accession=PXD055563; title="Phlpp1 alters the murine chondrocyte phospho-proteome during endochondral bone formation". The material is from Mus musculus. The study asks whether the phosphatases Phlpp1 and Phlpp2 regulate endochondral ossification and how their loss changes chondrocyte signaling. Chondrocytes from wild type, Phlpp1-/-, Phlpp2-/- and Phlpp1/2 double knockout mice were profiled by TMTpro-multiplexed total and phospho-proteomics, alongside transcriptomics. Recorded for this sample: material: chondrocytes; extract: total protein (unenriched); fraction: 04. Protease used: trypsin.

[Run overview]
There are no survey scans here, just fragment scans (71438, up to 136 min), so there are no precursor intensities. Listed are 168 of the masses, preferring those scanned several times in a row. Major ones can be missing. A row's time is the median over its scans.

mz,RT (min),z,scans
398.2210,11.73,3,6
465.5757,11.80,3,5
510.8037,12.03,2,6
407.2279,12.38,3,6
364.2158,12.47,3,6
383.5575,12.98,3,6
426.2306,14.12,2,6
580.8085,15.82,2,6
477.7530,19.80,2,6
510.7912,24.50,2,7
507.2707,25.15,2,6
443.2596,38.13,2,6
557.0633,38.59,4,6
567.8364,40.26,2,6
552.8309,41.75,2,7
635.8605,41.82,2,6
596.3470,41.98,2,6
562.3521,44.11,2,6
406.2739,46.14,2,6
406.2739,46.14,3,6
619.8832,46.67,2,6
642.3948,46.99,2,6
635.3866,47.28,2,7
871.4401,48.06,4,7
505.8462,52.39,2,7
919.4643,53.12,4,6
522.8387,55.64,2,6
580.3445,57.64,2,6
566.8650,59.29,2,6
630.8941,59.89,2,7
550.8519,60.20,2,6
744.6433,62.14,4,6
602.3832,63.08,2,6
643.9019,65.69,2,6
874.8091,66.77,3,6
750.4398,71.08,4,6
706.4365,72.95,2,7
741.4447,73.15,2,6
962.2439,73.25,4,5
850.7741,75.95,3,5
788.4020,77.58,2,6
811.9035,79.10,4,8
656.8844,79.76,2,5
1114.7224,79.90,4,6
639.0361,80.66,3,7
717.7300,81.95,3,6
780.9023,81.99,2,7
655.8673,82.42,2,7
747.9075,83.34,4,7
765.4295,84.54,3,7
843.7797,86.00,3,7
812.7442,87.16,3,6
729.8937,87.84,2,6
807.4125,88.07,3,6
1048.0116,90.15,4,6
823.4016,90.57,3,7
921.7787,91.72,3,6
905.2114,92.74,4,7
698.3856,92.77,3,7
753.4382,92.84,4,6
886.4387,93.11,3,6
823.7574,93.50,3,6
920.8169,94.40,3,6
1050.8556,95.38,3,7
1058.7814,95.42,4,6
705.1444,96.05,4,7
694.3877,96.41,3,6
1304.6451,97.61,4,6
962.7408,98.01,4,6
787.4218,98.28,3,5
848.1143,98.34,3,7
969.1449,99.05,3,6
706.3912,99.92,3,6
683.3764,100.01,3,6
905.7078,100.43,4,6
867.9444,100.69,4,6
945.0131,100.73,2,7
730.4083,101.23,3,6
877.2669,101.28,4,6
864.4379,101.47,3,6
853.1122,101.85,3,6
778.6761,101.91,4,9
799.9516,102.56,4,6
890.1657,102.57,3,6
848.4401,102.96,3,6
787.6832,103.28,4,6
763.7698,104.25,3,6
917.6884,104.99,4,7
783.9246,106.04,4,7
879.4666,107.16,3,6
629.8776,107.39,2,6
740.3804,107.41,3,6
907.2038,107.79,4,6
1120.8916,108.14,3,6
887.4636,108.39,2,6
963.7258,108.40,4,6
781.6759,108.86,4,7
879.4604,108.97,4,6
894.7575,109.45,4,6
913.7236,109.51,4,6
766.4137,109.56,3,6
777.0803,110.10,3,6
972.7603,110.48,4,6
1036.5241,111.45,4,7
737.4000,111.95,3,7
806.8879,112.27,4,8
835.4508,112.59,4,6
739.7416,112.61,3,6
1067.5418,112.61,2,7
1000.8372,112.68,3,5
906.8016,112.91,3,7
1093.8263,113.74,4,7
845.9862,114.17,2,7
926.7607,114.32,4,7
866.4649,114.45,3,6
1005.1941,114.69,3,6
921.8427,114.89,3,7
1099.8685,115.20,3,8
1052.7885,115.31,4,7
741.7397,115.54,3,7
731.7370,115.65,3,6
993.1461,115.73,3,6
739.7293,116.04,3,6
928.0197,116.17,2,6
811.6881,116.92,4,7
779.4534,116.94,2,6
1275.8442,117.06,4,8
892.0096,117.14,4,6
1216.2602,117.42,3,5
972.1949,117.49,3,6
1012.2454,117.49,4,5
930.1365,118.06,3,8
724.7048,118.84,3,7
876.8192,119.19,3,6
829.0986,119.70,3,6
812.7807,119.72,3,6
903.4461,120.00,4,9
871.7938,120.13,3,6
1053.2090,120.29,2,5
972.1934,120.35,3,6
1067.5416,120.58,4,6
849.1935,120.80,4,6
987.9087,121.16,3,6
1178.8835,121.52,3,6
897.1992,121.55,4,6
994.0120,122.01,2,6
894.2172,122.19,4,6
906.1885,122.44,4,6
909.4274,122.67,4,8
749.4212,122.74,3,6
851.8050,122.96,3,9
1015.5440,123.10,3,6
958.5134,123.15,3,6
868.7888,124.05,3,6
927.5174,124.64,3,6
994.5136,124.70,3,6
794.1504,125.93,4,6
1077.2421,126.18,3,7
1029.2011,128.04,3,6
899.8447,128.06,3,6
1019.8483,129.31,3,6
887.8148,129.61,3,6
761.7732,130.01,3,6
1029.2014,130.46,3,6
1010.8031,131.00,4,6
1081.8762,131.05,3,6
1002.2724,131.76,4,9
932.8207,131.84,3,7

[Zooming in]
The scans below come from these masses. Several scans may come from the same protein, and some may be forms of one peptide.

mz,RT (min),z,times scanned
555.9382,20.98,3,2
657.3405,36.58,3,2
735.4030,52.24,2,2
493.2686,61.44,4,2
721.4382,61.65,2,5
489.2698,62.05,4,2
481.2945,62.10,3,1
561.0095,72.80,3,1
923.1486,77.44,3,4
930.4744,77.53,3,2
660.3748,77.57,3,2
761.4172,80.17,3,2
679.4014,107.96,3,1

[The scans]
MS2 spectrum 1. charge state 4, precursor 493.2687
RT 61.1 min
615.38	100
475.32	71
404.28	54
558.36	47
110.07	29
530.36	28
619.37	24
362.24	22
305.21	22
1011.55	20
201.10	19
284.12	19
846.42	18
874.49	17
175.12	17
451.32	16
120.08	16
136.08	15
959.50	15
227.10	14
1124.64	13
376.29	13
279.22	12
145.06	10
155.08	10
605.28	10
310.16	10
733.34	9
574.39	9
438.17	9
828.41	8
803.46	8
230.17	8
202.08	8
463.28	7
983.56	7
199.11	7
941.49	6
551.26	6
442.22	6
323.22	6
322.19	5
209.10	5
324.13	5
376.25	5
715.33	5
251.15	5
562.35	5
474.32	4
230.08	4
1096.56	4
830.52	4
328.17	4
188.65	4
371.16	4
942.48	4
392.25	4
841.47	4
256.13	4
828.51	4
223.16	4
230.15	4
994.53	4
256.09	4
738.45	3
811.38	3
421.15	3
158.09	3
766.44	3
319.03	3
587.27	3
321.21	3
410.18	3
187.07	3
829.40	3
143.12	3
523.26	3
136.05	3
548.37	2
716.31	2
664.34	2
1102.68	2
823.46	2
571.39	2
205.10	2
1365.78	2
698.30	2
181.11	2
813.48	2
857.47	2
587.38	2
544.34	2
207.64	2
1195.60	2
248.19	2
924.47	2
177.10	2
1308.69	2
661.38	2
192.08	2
Best candidate: (+304.21)-VAVNDAHLLQYNH(+15.99)R
Confidence: very likely
Alternatives: none in contention
From: Galectin-3 (Lgals3, P16110)
Peak labels:
m/z 110.07: Imm-H
m/z 136.08: Imm-Y
m/z 158.09: y_1-NH3
m/z 175.12: y_1
m/z 305.21: tag ion
m/z 310.16: y_2-H2O
m/z 322.19: AHL internal
m/z 324.13: DAH internal
m/z 328.17: y_2
m/z 376.29: a_1
m/z 404.28: b_1
m/z 438.17: NDAH internal
m/z 442.22: y_3
m/z 475.32: b_2
m/z 574.39: b_3
m/z 587.27: y_4-H2O
m/z 605.28: y_4
m/z 716.31: y_5-NH3
m/z 733.34: y_5
m/z 803.46: b_5
m/z 829.40: y_6-NH3
m/z 846.42: y_6
m/z 857.47: b_6-NH3
m/z 874.49: b_6
m/z 942.48: y_7-NH3
m/z 959.50: y_7
m/z 983.56: a_7
m/z 994.53: b_7-NH3
m/z 1011.55: b_7
m/z 1096.56: y_8
m/z 1124.64: b_8
m/z 1365.78: b_10

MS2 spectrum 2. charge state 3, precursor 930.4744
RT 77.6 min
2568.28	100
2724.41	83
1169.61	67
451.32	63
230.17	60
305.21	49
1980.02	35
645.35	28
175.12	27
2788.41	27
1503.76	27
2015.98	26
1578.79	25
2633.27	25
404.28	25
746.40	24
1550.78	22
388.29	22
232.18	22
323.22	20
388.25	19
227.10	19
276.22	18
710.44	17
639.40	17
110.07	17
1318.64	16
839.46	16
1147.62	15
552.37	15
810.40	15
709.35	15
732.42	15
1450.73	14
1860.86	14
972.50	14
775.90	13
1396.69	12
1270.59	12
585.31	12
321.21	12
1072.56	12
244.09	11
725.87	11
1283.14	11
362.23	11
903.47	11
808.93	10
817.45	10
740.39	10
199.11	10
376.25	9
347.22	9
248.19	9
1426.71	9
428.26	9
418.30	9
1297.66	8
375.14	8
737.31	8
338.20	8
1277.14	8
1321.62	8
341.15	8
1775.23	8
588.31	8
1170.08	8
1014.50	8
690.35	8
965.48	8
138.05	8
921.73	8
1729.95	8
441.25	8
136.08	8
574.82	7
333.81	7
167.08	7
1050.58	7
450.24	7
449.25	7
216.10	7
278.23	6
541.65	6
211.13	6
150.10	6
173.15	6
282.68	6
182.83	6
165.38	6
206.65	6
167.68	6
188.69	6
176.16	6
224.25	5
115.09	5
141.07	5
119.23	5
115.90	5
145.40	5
Best candidate: (+304.21)-M(+15.99)AGETPELTLEQPPQDASTK(+304.21), carrying a sodium ion in place of a proton (+21.982 Da) at an undetermined site
Confidence: very likely
Alternatives: none in contention
From: Apoptosis regulator BAX (Bax, Q07813)
Peak labels:
m/z 305.21: tag ion
m/z 451.32: y_1
m/z 552.37: y_2
m/z 585.31: y_8++
m/z 639.40: y_3
m/z 645.35: b_4-CH4SO
m/z 709.35: b_4
m/z 710.44: y_4
m/z 746.40: b_5-CH4SO
m/z 810.40: b_5
m/z 972.50: b_7-CH4SO
m/z 1072.56: y_7
m/z 1169.61: y_8
m/z 1297.66: y_9
m/z 1426.71: y_10
m/z 1980.02: y_15
m/z 2015.98: b_16-CH4SO

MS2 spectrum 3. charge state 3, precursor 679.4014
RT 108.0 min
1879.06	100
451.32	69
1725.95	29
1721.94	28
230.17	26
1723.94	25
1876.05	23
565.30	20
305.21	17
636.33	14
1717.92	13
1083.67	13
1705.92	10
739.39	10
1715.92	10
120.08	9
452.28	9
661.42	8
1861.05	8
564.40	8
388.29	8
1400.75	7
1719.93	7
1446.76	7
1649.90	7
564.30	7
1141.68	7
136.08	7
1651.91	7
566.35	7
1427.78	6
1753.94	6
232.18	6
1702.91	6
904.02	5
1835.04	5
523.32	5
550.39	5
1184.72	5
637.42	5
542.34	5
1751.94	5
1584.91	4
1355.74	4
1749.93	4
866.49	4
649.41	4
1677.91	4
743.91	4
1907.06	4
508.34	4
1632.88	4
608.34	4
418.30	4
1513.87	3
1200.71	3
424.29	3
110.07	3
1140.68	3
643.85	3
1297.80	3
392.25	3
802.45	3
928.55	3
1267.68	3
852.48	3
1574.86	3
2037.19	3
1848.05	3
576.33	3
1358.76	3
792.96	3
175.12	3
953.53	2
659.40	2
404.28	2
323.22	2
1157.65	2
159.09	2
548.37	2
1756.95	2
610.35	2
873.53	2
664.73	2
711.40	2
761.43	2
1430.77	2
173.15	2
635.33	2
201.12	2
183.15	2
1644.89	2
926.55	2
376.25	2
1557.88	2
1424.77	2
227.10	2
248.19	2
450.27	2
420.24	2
Best candidate: none found

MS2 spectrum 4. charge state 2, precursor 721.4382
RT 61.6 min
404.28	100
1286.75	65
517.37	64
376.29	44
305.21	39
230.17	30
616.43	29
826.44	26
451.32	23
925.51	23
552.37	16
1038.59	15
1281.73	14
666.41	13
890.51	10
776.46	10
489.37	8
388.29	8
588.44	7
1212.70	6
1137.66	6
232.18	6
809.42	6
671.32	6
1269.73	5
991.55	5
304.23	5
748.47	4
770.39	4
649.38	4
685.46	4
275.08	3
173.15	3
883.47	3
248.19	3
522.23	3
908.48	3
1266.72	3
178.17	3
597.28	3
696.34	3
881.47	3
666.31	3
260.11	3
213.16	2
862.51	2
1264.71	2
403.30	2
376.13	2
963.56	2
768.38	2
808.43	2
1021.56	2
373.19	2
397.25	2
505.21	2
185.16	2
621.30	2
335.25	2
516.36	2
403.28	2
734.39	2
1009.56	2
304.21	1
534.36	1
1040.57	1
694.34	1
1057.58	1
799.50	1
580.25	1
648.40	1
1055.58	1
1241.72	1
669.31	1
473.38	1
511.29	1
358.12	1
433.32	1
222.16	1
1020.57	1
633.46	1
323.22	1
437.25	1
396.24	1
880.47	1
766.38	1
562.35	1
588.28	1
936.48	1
Best candidate: (+304.21)-VIVC(+57.02)NTK(+304.21)
Confidence: near certain
Alternatives: none in contention
From: Galectin-3 (Lgals3, P16110)
Peak labels:
m/z 185.16: IV-CO internal
m/z 213.16: IV internal
m/z 260.11: VC(+57.02) internal
m/z 275.08: C(+57.02)N internal
m/z 305.21: tag ion
m/z 358.12: C(+57.02)NT-H2O internal
m/z 373.19: IVC(+57.02) internal
m/z 376.13: C(+57.02)NT internal
m/z 376.29: a_1
m/z 404.28: b_1
m/z 451.32: y_1
m/z 489.37: a_2
m/z 517.37: b_2
m/z 534.36: y_2-H2O
m/z 552.37: y_2
m/z 588.44: a_3
m/z 616.43: b_3
m/z 648.40: y_3-H2O
m/z 649.38: y_3-NH3
m/z 666.41: y_3
m/z 748.47: a_4
m/z 776.46: b_4
m/z 808.43: y_4-H2O
m/z 809.42: y_4-NH3
m/z 826.44: y_4
m/z 862.51: a_5
m/z 890.51: b_5
m/z 908.48: y_5-NH3
m/z 925.51: y_5
m/z 963.56: a_6
m/z 991.55: b_6
m/z 1020.57: y_6-H2O
m/z 1021.56: y_6-NH3
m/z 1038.59: y_6

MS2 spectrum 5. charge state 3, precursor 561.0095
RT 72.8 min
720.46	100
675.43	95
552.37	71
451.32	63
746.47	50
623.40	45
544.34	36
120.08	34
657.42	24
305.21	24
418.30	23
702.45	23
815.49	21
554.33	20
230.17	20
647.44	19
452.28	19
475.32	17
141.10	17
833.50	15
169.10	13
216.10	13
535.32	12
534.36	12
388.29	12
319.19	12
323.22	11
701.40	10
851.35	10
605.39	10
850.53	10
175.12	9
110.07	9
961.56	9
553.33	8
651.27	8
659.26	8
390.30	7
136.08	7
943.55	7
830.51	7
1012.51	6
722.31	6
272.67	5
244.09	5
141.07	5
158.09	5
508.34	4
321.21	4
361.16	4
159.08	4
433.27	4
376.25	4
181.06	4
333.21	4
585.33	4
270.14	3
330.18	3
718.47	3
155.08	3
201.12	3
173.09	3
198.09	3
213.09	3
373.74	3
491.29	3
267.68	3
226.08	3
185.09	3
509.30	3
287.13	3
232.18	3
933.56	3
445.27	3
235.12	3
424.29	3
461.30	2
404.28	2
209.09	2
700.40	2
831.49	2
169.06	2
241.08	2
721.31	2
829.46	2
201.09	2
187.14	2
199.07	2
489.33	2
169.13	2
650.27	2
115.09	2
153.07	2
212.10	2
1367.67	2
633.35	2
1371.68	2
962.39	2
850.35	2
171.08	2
Best candidate: (+304.21)-LGSLASQPATK(+304.21)
Confidence: near certain
Alternatives: none in contention
From: Acetyl-CoA acetyltransferase, mitochondrial (Acat1, Q8QZT1)
Peak labels:
m/z 141.07: AS-H2O internal
m/z 141.10: PA-CO internal
m/z 155.08: AT-H2O internal
m/z 159.08: AS internal
m/z 169.10: PA internal
m/z 173.09: AT internal
m/z 198.09: SQ-H2O internal
m/z 201.12: SL internal
m/z 216.10: SQ internal
m/z 267.68: y_2-H2O++
m/z 270.14: PAT internal
m/z 287.13: ASQ internal
m/z 305.21: tag ion
m/z 390.30: a_1
m/z 418.30: b_1
m/z 451.32: y_1
m/z 475.32: b_2
m/z 534.36: a_3
m/z 544.34: b_3-H2O
m/z 552.37: y_2
m/z 605.39: y_3-H2O
m/z 623.40: y_3
m/z 647.44: a_4
m/z 657.42: b_4-H2O
m/z 675.43: b_4
m/z 702.45: y_4-H2O
m/z 718.47: a_5
m/z 720.46: y_4
m/z 746.47: b_5
m/z 815.49: b_6-H2O
m/z 830.51: y_5-H2O
m/z 831.49: y_5-NH3
m/z 833.50: b_6
m/z 933.56: a_7
m/z 943.55: b_7-H2O
m/z 961.56: b_7

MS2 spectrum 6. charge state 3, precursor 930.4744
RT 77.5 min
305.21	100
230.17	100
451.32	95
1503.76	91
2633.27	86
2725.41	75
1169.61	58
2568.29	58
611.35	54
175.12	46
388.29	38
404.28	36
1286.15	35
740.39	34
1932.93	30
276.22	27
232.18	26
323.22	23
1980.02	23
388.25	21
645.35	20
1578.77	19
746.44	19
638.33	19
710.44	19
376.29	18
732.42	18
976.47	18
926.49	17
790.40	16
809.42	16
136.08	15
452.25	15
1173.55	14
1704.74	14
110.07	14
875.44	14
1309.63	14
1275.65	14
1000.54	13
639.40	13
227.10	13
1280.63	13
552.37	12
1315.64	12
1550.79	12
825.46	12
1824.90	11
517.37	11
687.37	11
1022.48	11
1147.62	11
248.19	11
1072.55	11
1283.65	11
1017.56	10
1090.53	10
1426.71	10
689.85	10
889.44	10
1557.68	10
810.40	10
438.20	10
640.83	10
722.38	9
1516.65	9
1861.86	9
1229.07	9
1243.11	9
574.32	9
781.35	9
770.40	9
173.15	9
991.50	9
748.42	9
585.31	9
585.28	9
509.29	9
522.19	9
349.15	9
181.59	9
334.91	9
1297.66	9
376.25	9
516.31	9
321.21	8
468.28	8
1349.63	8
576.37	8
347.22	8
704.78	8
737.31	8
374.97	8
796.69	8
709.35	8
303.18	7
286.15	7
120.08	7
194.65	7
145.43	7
Same precursor as scan 2 and at about the same time. The peaks in common include that scan's y_3, y_4, y_7, y_8, y_8++, y_9, y_10 and y_15.
Best candidate: (+304.21)-M(+15.99)AGETPELTLEQPPQDASTK(+304.21), carrying a sodium ion in place of a proton (+21.982 Da) at an undetermined site
Confidence: very likely
Alternatives: none in contention
From: Apoptosis regulator BAX (Bax, Q07813)
Peak labels:
m/z 305.21: tag ion
m/z 451.32: y_1
m/z 452.25: b_1
m/z 516.31: b_3-CH4SO
m/z 552.37: y_2
m/z 585.31: y_8++
m/z 639.40: y_3
m/z 640.83: y_9-NH3++
m/z 645.35: b_4-CH4SO
m/z 709.35: b_4
m/z 710.44: y_4
m/z 770.40: y_11++
m/z 810.40: b_5
m/z 889.44: b_6-H2O
m/z 1072.55: y_7
m/z 1169.61: y_8
m/z 1280.63: y_9-NH3
m/z 1297.66: y_9
m/z 1426.71: y_10
m/z 1980.02: y_15
Likely interfering peptide: (+304.21)-VLNDRDEEVELC(+57.02)SSVEC(+57.02)K(+304.21) (3+), giving b_2 517.37, y_2 611.35, y_3 740.39, b_4 746.44, y_5 926.49, b_6 1017.56, y_7 1173.55, b_8 1275.65, b_10 1503.76

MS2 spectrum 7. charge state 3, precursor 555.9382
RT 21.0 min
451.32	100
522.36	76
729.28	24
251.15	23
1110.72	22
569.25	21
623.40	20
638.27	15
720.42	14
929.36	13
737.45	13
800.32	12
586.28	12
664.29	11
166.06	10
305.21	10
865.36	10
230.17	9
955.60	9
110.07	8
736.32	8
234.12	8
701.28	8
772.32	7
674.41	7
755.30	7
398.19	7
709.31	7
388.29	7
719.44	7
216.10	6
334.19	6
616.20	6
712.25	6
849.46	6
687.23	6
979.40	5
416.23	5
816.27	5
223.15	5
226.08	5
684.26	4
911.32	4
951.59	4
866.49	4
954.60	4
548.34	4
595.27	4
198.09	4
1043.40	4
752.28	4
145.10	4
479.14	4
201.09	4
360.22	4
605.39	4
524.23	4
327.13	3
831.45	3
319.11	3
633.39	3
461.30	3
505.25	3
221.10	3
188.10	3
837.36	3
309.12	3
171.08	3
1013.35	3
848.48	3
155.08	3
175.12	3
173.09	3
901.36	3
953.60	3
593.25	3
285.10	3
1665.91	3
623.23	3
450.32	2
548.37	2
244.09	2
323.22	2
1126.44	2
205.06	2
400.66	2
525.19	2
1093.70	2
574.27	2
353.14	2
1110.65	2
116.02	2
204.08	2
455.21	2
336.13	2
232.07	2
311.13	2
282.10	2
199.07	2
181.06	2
Best candidate: IHM(+15.99)GNC(+57.02)AENTAK(+304.21)
Confidence: near certain
Alternatives: none in contention
From: Acetyl-CoA acetyltransferase, mitochondrial (Acat1, Q8QZT1)
Peak labels:
m/z 110.07: Imm-H
m/z 145.10: TA-CO internal
m/z 155.08: TA-H2O internal
m/z 173.09: TA internal
m/z 188.10: NT-CO internal
m/z 198.09: NT-H2O internal
m/z 201.09: AE internal
m/z 204.08: C(+57.02)A-CO internal
m/z 205.06: M(+15.99)G internal
m/z 216.10: NT internal
m/z 223.15: a_2
m/z 226.08: EN-H2O internal
m/z 232.07: C(+57.02)A internal
m/z 244.09: EN internal
m/z 251.15: b_2
m/z 285.10: HM(+15.99) internal
m/z 305.21: tag ion
m/z 319.11: M(+15.99)GN internal
m/z 334.19: b_3-CH4SO
m/z 360.22: y_4-H2O++
m/z 398.19: b_3
m/z 400.66: b_7++
m/z 451.32: y_1
m/z 455.21: b_4
m/z 479.14: M(+15.99)GNC(+57.02) internal
m/z 505.25: b_5-CH4SO
m/z 522.36: y_2
m/z 569.25: b_5
m/z 605.39: y_3-H2O
m/z 623.40: y_3
m/z 701.28: a_6
m/z 712.25: b_6-NH3
m/z 719.44: y_4-H2O
m/z 720.42: y_4-NH3
m/z 729.28: b_6
m/z 736.32: b_7-CH4SO
m/z 737.45: y_4
m/z 772.32: a_7
m/z 800.32: b_7
m/z 848.48: y_5-H2O
m/z 849.46: y_5-NH3
m/z 865.36: b_8-CH4SO
m/z 866.49: y_5
m/z 901.36: a_8
m/z 929.36: b_8
m/z 979.40: b_9-CH4SO
m/z 1043.40: b_9
m/z 1126.44: b_10-H2O

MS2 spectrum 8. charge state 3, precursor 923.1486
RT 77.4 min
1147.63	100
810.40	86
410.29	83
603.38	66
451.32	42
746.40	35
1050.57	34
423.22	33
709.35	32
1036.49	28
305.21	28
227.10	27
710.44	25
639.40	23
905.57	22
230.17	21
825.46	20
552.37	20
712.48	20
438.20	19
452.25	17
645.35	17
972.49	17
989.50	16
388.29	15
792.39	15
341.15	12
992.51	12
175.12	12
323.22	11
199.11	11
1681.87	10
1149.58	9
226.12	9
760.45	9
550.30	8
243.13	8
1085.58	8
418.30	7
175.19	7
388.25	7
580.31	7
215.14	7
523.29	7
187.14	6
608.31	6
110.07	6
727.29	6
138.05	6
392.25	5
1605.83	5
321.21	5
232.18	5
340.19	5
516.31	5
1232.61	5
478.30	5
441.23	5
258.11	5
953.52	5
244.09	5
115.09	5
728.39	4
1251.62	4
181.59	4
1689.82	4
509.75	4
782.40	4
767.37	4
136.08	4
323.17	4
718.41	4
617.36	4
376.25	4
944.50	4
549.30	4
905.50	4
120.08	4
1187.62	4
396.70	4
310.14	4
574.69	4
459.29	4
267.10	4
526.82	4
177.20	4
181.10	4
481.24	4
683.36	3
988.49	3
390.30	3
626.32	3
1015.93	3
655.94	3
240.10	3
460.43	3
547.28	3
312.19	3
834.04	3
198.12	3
Compared with scan 2, the neutral mass is about 21.98 Da lighter. Shared peaks include that scan's b_4, b_5, y_1, y_2, y_3 and y_4. Moved by the same mass: scan 2's y_7 to 1050.57, y_8 to 1147.63.
Best candidate: (+304.21)-M(+15.99)AGETPELTLEQPPQDASTK(+304.21)
Confidence: near certain
Alternatives: none in contention
From: Apoptosis regulator BAX (Bax, Q07813)
Peak labels:
m/z 240.10: AGE-H2O internal
m/z 258.11: AGE internal
m/z 305.21: tag ion
m/z 323.17: QPP internal
m/z 340.19: PEL internal
m/z 341.15: PQD internal
m/z 438.20: PPQD internal
m/z 441.23: TPEL internal
m/z 451.32: y_1
m/z 452.25: b_1
m/z 459.29: b_2-CH4SO
m/z 516.31: b_3-CH4SO
m/z 523.29: b_2
m/z 552.37: y_2
m/z 580.31: b_3
m/z 639.40: y_3
m/z 645.35: b_4-CH4SO
m/z 683.36: PELTLE internal
m/z 709.35: b_4
m/z 710.44: y_4
m/z 746.40: b_5-CH4SO
m/z 782.40: a_5
m/z 792.39: b_5-H2O
m/z 810.40: b_5
m/z 825.46: y_5
m/z 953.52: y_6
m/z 972.49: b_7-CH4SO
m/z 1036.49: b_7
m/z 1050.57: y_7
m/z 1085.58: b_8-CH4SO
m/z 1147.63: y_8
m/z 1149.58: b_8
m/z 1232.61: b_9-H2O

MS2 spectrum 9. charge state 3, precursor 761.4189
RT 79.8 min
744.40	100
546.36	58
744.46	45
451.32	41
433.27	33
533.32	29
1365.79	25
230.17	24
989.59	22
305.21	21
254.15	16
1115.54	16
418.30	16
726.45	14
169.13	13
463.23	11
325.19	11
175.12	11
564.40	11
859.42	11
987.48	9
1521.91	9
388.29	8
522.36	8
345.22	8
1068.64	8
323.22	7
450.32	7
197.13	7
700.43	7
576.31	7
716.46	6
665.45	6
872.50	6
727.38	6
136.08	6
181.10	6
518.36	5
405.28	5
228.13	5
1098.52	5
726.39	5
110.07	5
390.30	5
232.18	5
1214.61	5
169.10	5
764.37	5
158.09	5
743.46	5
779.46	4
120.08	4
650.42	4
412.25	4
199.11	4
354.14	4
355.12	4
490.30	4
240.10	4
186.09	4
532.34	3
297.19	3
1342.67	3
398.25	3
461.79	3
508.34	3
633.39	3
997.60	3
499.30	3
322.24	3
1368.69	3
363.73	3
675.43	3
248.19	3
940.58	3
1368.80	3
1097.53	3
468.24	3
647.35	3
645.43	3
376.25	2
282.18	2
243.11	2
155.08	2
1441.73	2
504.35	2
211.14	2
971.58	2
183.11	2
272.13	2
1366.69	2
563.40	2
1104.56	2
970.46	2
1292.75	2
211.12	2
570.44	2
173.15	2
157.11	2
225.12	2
Best candidate: (+304.21)-QLPTPVGAVQQDPALSSNR
Confidence: near certain
Alternatives: none in contention
From: Casein kinase I isoform gamma-3 (Csnk1g3, Q8C4X2)
Peak labels:
m/z 157.11: y_1-H2O
m/z 158.09: y_1-NH3
m/z 169.10: PA internal
m/z 169.13: PV-CO internal
m/z 175.12: y_1
m/z 181.10: PT-H2O internal
m/z 197.13: PV internal
m/z 199.11: PT internal
m/z 211.14: LP internal
m/z 228.13: VQ internal
m/z 254.15: PVG internal
m/z 272.13: y_2-NH3
m/z 282.18: PAL internal
m/z 305.21: tag ion
m/z 325.19: PVGA internal
m/z 405.28: a_1
m/z 433.27: b_1
m/z 463.23: y_4
m/z 518.36: a_2
m/z 546.36: b_2
m/z 576.31: y_5
m/z 647.35: y_6
m/z 716.46: a_4
m/z 726.39: y_7-H2O
m/z 726.45: b_4-H2O
m/z 727.38: y_7-NH3
m/z 744.40: y_7
m/z 744.46: b_4
m/z 859.42: y_8
m/z 940.58: b_6
m/z 970.46: y_9-NH3
m/z 987.48: y_9
m/z 997.60: b_7
m/z 1068.64: b_8
m/z 1097.53: y_10-H2O
m/z 1098.52: y_10-NH3
m/z 1115.54: y_10
m/z 1214.61: y_11
m/z 1342.67: y_13
m/z 1441.73: y_14

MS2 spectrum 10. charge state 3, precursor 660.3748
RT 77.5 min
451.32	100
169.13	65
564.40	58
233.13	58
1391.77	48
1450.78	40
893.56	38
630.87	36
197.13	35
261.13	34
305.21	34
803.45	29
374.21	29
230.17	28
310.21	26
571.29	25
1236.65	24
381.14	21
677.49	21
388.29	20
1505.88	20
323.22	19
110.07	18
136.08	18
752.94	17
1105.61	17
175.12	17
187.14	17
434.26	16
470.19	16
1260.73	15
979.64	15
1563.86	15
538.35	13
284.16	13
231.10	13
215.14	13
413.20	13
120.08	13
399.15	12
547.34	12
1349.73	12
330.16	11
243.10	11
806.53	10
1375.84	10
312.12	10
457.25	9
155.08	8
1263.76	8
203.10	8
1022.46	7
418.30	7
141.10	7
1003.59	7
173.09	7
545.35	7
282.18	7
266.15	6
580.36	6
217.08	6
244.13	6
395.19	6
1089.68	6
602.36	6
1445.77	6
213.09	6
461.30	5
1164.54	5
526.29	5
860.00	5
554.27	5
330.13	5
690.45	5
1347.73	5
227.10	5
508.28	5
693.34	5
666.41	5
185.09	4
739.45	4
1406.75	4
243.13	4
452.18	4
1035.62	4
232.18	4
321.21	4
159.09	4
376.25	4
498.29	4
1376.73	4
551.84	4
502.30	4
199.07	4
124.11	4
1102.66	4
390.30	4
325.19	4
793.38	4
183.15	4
Best candidate: M(+15.99)LITIMGTVK(+304.21)PNANR
Confidence: near certain
Alternatives: none in contention
From: Galectin-3 (Lgals3, P16110)
Peak labels:
m/z 175.12: y_1
m/z 197.13: b_2-CH4SO
m/z 233.13: a_2
m/z 261.13: b_2
m/z 305.21: tag ion
m/z 310.21: b_3-CH4SO
m/z 374.21: b_3
m/z 457.25: b_4-H2O
m/z 502.30: y_6++
m/z 551.84: y_7++
m/z 554.27: y_5-NH3
m/z 571.29: y_5
m/z 602.36: y_8++
m/z 630.87: y_9++
m/z 690.45: GTVK(+304.21) internal
m/z 752.94: y_11++
m/z 803.45: y_12++
m/z 860.00: y_13++
m/z 1003.59: y_6
m/z 1102.66: y_7
m/z 1260.73: y_9
m/z 1391.77: y_10
m/z 1505.88: b_11

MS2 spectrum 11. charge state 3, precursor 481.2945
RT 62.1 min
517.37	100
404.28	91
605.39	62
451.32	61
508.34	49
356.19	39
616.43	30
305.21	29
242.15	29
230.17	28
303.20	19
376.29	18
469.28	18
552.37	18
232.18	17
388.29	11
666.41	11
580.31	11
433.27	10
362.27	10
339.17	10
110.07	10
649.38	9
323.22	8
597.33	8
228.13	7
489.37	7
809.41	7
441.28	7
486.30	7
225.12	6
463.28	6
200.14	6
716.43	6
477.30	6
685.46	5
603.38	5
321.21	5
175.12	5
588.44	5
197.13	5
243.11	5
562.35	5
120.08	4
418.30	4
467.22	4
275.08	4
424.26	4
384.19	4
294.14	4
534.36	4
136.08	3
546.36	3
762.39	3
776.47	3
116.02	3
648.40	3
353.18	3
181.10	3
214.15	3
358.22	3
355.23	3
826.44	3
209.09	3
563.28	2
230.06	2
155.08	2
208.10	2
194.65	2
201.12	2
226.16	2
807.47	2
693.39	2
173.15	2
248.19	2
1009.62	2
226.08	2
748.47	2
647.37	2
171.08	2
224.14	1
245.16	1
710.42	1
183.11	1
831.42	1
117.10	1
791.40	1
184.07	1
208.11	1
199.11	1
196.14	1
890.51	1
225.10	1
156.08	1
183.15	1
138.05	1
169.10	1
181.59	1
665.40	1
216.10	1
Same neutral mass as scan 4, in a different charge state and at about the same time. Recurring here: scan 4's b_2, b_3, b_4, b_5, y_1, y_2, y_3 and y_4.
Best candidate: (+304.21)-VIVC(+57.02)NTK(+304.21)
Confidence: near certain
Alternatives: none in contention
From: Galectin-3 (Lgals3, P16110)
Peak labels:
m/z 226.16: y_1++
m/z 305.21: tag ion
m/z 376.29: a_1
m/z 404.28: b_1
m/z 451.32: y_1
m/z 489.37: a_2
m/z 517.37: b_2
m/z 534.36: y_2-H2O
m/z 552.37: y_2
m/z 588.44: a_3
m/z 616.43: b_3
m/z 648.40: y_3-H2O
m/z 649.38: y_3-NH3
m/z 666.41: y_3
m/z 748.47: a_4
m/z 776.47: b_4
m/z 809.41: y_4-NH3
m/z 826.44: y_4
m/z 890.51: b_5

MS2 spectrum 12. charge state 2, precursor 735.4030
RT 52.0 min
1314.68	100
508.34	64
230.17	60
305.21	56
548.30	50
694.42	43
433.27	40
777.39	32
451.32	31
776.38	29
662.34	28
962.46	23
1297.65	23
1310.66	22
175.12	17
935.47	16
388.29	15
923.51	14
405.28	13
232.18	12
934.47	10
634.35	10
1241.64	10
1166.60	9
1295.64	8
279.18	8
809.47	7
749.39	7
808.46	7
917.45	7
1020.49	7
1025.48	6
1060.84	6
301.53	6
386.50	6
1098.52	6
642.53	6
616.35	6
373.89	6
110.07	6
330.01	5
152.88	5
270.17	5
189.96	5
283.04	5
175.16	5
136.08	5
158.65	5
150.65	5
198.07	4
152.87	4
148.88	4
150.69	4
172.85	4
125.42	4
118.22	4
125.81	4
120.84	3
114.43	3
Best candidate: (+304.21)-QDNNWGK(+304.21)
Confidence: near certain
Alternatives: none in contention
From: Galectin-3 (Lgals3, P16110)
Peak labels:
m/z 305.21: tag ion
m/z 405.28: a_1
m/z 433.27: b_1
m/z 451.32: y_1
m/z 508.34: y_2
m/z 548.30: b_2
m/z 634.35: a_3
m/z 662.34: b_3
m/z 694.42: y_3
m/z 776.38: b_4
m/z 808.46: y_4
m/z 809.47: y_4 M+1
m/z 934.47: a_5
m/z 962.46: b_5

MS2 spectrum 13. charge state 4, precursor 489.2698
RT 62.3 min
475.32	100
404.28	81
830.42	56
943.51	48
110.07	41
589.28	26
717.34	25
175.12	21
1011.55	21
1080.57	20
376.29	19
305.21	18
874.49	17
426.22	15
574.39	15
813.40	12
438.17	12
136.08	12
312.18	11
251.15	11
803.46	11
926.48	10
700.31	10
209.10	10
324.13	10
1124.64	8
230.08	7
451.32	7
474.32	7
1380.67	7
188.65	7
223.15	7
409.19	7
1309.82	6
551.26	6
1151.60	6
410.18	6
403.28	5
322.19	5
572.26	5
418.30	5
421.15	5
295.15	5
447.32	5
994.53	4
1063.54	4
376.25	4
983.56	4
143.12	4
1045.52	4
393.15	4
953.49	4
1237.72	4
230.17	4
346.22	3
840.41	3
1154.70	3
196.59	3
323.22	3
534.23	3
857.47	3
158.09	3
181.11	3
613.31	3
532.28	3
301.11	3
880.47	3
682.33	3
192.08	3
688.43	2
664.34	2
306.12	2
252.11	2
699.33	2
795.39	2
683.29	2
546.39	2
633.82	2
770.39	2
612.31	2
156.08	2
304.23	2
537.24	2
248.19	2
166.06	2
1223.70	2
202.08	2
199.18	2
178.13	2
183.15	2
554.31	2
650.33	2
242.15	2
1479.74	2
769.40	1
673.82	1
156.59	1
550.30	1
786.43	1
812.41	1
Against scan 1, the neutral mass is about 16.00 Da lighter. The peaks in common include that scan's b_1, b_2, b_3, b_5, b_6, b_7, b_8 and y_1. Shifted by that mass: that scan's y_2 to 312.18, y_3 to 426.22, y_4 to 589.28, y_5 to 717.34, y_6 to 830.42.
Best candidate: (+304.21)-VAVNDAHLLQYNHR
Confidence: near certain
Alternatives: none in contention
From: Galectin-3 (Lgals3, P16110)
Peak labels:
m/z 110.07: Imm-H
m/z 136.08: Imm-Y
m/z 156.59: y_2++
m/z 158.09: y_1-NH3
m/z 175.12: y_1
m/z 181.11: AH-CO internal
m/z 202.08: ND-CO internal
m/z 209.10: AH internal
m/z 223.15: HL-CO internal
m/z 230.08: ND internal
m/z 242.15: LQ internal
m/z 251.15: HL internal
m/z 252.11: NH internal
m/z 301.11: NDA internal
m/z 305.21: tag ion
m/z 312.18: y_2
m/z 322.19: AHL internal
m/z 324.13: DAH internal
m/z 376.29: a_1
m/z 404.28: b_1
m/z 409.19: y_3-NH3
m/z 426.22: y_3
m/z 438.17: NDAH internal
m/z 447.32: a_2
m/z 475.32: b_2
m/z 532.28: y_8-NH3++
m/z 546.39: a_3
m/z 554.31: b_8-NH3++
m/z 572.26: y_4-NH3
m/z 574.39: b_3
m/z 589.28: y_4
m/z 633.82: y_10++
m/z 682.33: y_11-NH3++
m/z 688.43: b_4
m/z 700.31: y_5-NH3
m/z 717.34: y_5
m/z 786.43: b_5-NH3
m/z 803.46: b_5
m/z 813.40: y_6-NH3
m/z 830.42: y_6
m/z 857.47: b_6-NH3
m/z 874.49: b_6
m/z 926.48: y_7-NH3
m/z 943.51: y_7
m/z 983.56: a_7
m/z 994.53: b_7-NH3
m/z 1011.55: b_7
m/z 1063.54: y_8-NH3
m/z 1080.57: y_8
m/z 1124.64: b_8
m/z 1151.60: y_9
m/z 1237.72: b_9
m/z 1380.67: y_11
m/z 1479.74: y_12

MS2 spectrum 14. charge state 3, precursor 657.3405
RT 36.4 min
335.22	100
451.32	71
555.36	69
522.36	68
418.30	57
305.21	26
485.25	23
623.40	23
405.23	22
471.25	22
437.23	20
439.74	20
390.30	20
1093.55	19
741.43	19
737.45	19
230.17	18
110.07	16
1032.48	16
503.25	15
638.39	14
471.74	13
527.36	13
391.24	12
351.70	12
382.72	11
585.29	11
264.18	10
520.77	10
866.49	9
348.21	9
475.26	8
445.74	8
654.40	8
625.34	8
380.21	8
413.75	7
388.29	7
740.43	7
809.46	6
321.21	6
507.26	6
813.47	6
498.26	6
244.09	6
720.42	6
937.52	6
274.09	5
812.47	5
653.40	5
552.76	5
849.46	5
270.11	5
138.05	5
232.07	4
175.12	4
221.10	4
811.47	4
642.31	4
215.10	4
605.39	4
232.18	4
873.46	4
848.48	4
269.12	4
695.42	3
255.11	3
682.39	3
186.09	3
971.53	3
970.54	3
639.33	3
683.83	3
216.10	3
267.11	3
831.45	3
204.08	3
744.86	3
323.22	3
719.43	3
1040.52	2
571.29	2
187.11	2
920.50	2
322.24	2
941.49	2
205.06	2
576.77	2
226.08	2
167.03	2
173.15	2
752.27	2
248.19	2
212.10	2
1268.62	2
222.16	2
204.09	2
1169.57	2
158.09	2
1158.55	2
Against scan 7, the neutral mass is about 304.21 Da heavier. Recurring here: scan 7's y_1, y_2, y_3, y_4 and y_5. Moved by the same mass, divided by the ion's charge: that scan's b_2 to 555.36, b_5 to 873.46, b_7++ to 552.76.
Best candidate: (+304.21)-IHM(+15.99)GNC(+57.02)AENTAK(+304.21)
Confidence: near certain
Alternatives: none in contention
From: Acetyl-CoA acetyltransferase, mitochondrial (Acat1, Q8QZT1)
Peak labels:
m/z 110.07: Imm-H
m/z 204.08: C(+57.02)A-CO internal
m/z 205.06: M(+15.99)G internal
m/z 216.10: NT internal
m/z 226.08: EN-H2O internal
m/z 232.07: C(+57.02)A internal
m/z 244.09: EN internal
m/z 305.21: tag ion
m/z 351.70: b_3++
m/z 380.21: b_4++
m/z 390.30: a_1
m/z 418.30: b_1
m/z 437.23: b_5++
m/z 451.32: y_1
m/z 522.36: y_2
m/z 527.36: a_2
m/z 552.76: b_7++
m/z 555.36: b_2
m/z 605.39: y_3-H2O
m/z 623.40: y_3
m/z 638.39: b_3-CH4SO
m/z 695.42: b_4-CH4SO
m/z 719.43: y_4-H2O
m/z 720.42: y_4-NH3
m/z 737.45: y_4
m/z 809.46: b_5-CH4SO
m/z 848.48: y_5-H2O
m/z 849.46: y_5-NH3
m/z 866.49: y_5
m/z 873.46: b_5
m/z 920.50: y_6-NH3
m/z 937.52: y_6
m/z 1040.52: b_7-CH4SO
m/z 1169.57: b_8-CH4SO
m/z 1268.62: y_9

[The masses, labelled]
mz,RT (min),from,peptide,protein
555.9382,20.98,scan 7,IHM(+15.99)GNC(+57.02)AENTAK(+304.21),Acat1
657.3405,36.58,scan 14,(+304.21)-IHM(+15.99)GNC(+57.02)AENTAK(+304.21),Acat1
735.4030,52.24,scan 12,(+304.21)-QDNNWGK(+304.21),Lgals3
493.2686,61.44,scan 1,(+304.21)-VAVNDAHLLQYNH(+15.99)R,Lgals3
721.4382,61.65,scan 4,(+304.21)-VIVC(+57.02)NTK(+304.21),Lgals3
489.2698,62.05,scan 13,(+304.21)-VAVNDAHLLQYNHR,Lgals3
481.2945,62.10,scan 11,(+304.21)-VIVC(+57.02)NTK(+304.21),Lgals3
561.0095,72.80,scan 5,(+304.21)-LGSLASQPATK(+304.21),Acat1
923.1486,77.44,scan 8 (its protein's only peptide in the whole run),(+304.21)-M(+15.99)AGETPELTLEQPPQDASTK(+304.21),Bax (rests on one peptide)
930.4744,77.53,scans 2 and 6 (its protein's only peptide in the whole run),"(+304.21)-M(+15.99)AGETPELTLEQPPQDASTK(+304.21) plus a sodium ion in place of a proton (+21.982 Da), site not determined",Bax (rests on one peptide)
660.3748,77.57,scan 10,M(+15.99)LITIMGTVK(+304.21)PNANR,Lgals3
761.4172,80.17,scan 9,(+304.21)-QLPTPVGAVQQDPALSSNR,Csnk1g3
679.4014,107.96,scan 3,not assigned,-

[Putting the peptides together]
- Scans 1, 4, 10, 11, 12 and 13: 4 peptides of Galectin-3 (Lgals3, P16110). These scans cover residues 144-158, 184-197 and 225-238 of its 264 residues.
- Scans 5, 7 and 14: 2 peptides of Acetyl-CoA acetyltransferase, mitochondrial (Acat1, Q8QZT1). These scans cover residues 53-63 and 188-199 of its 424 residues.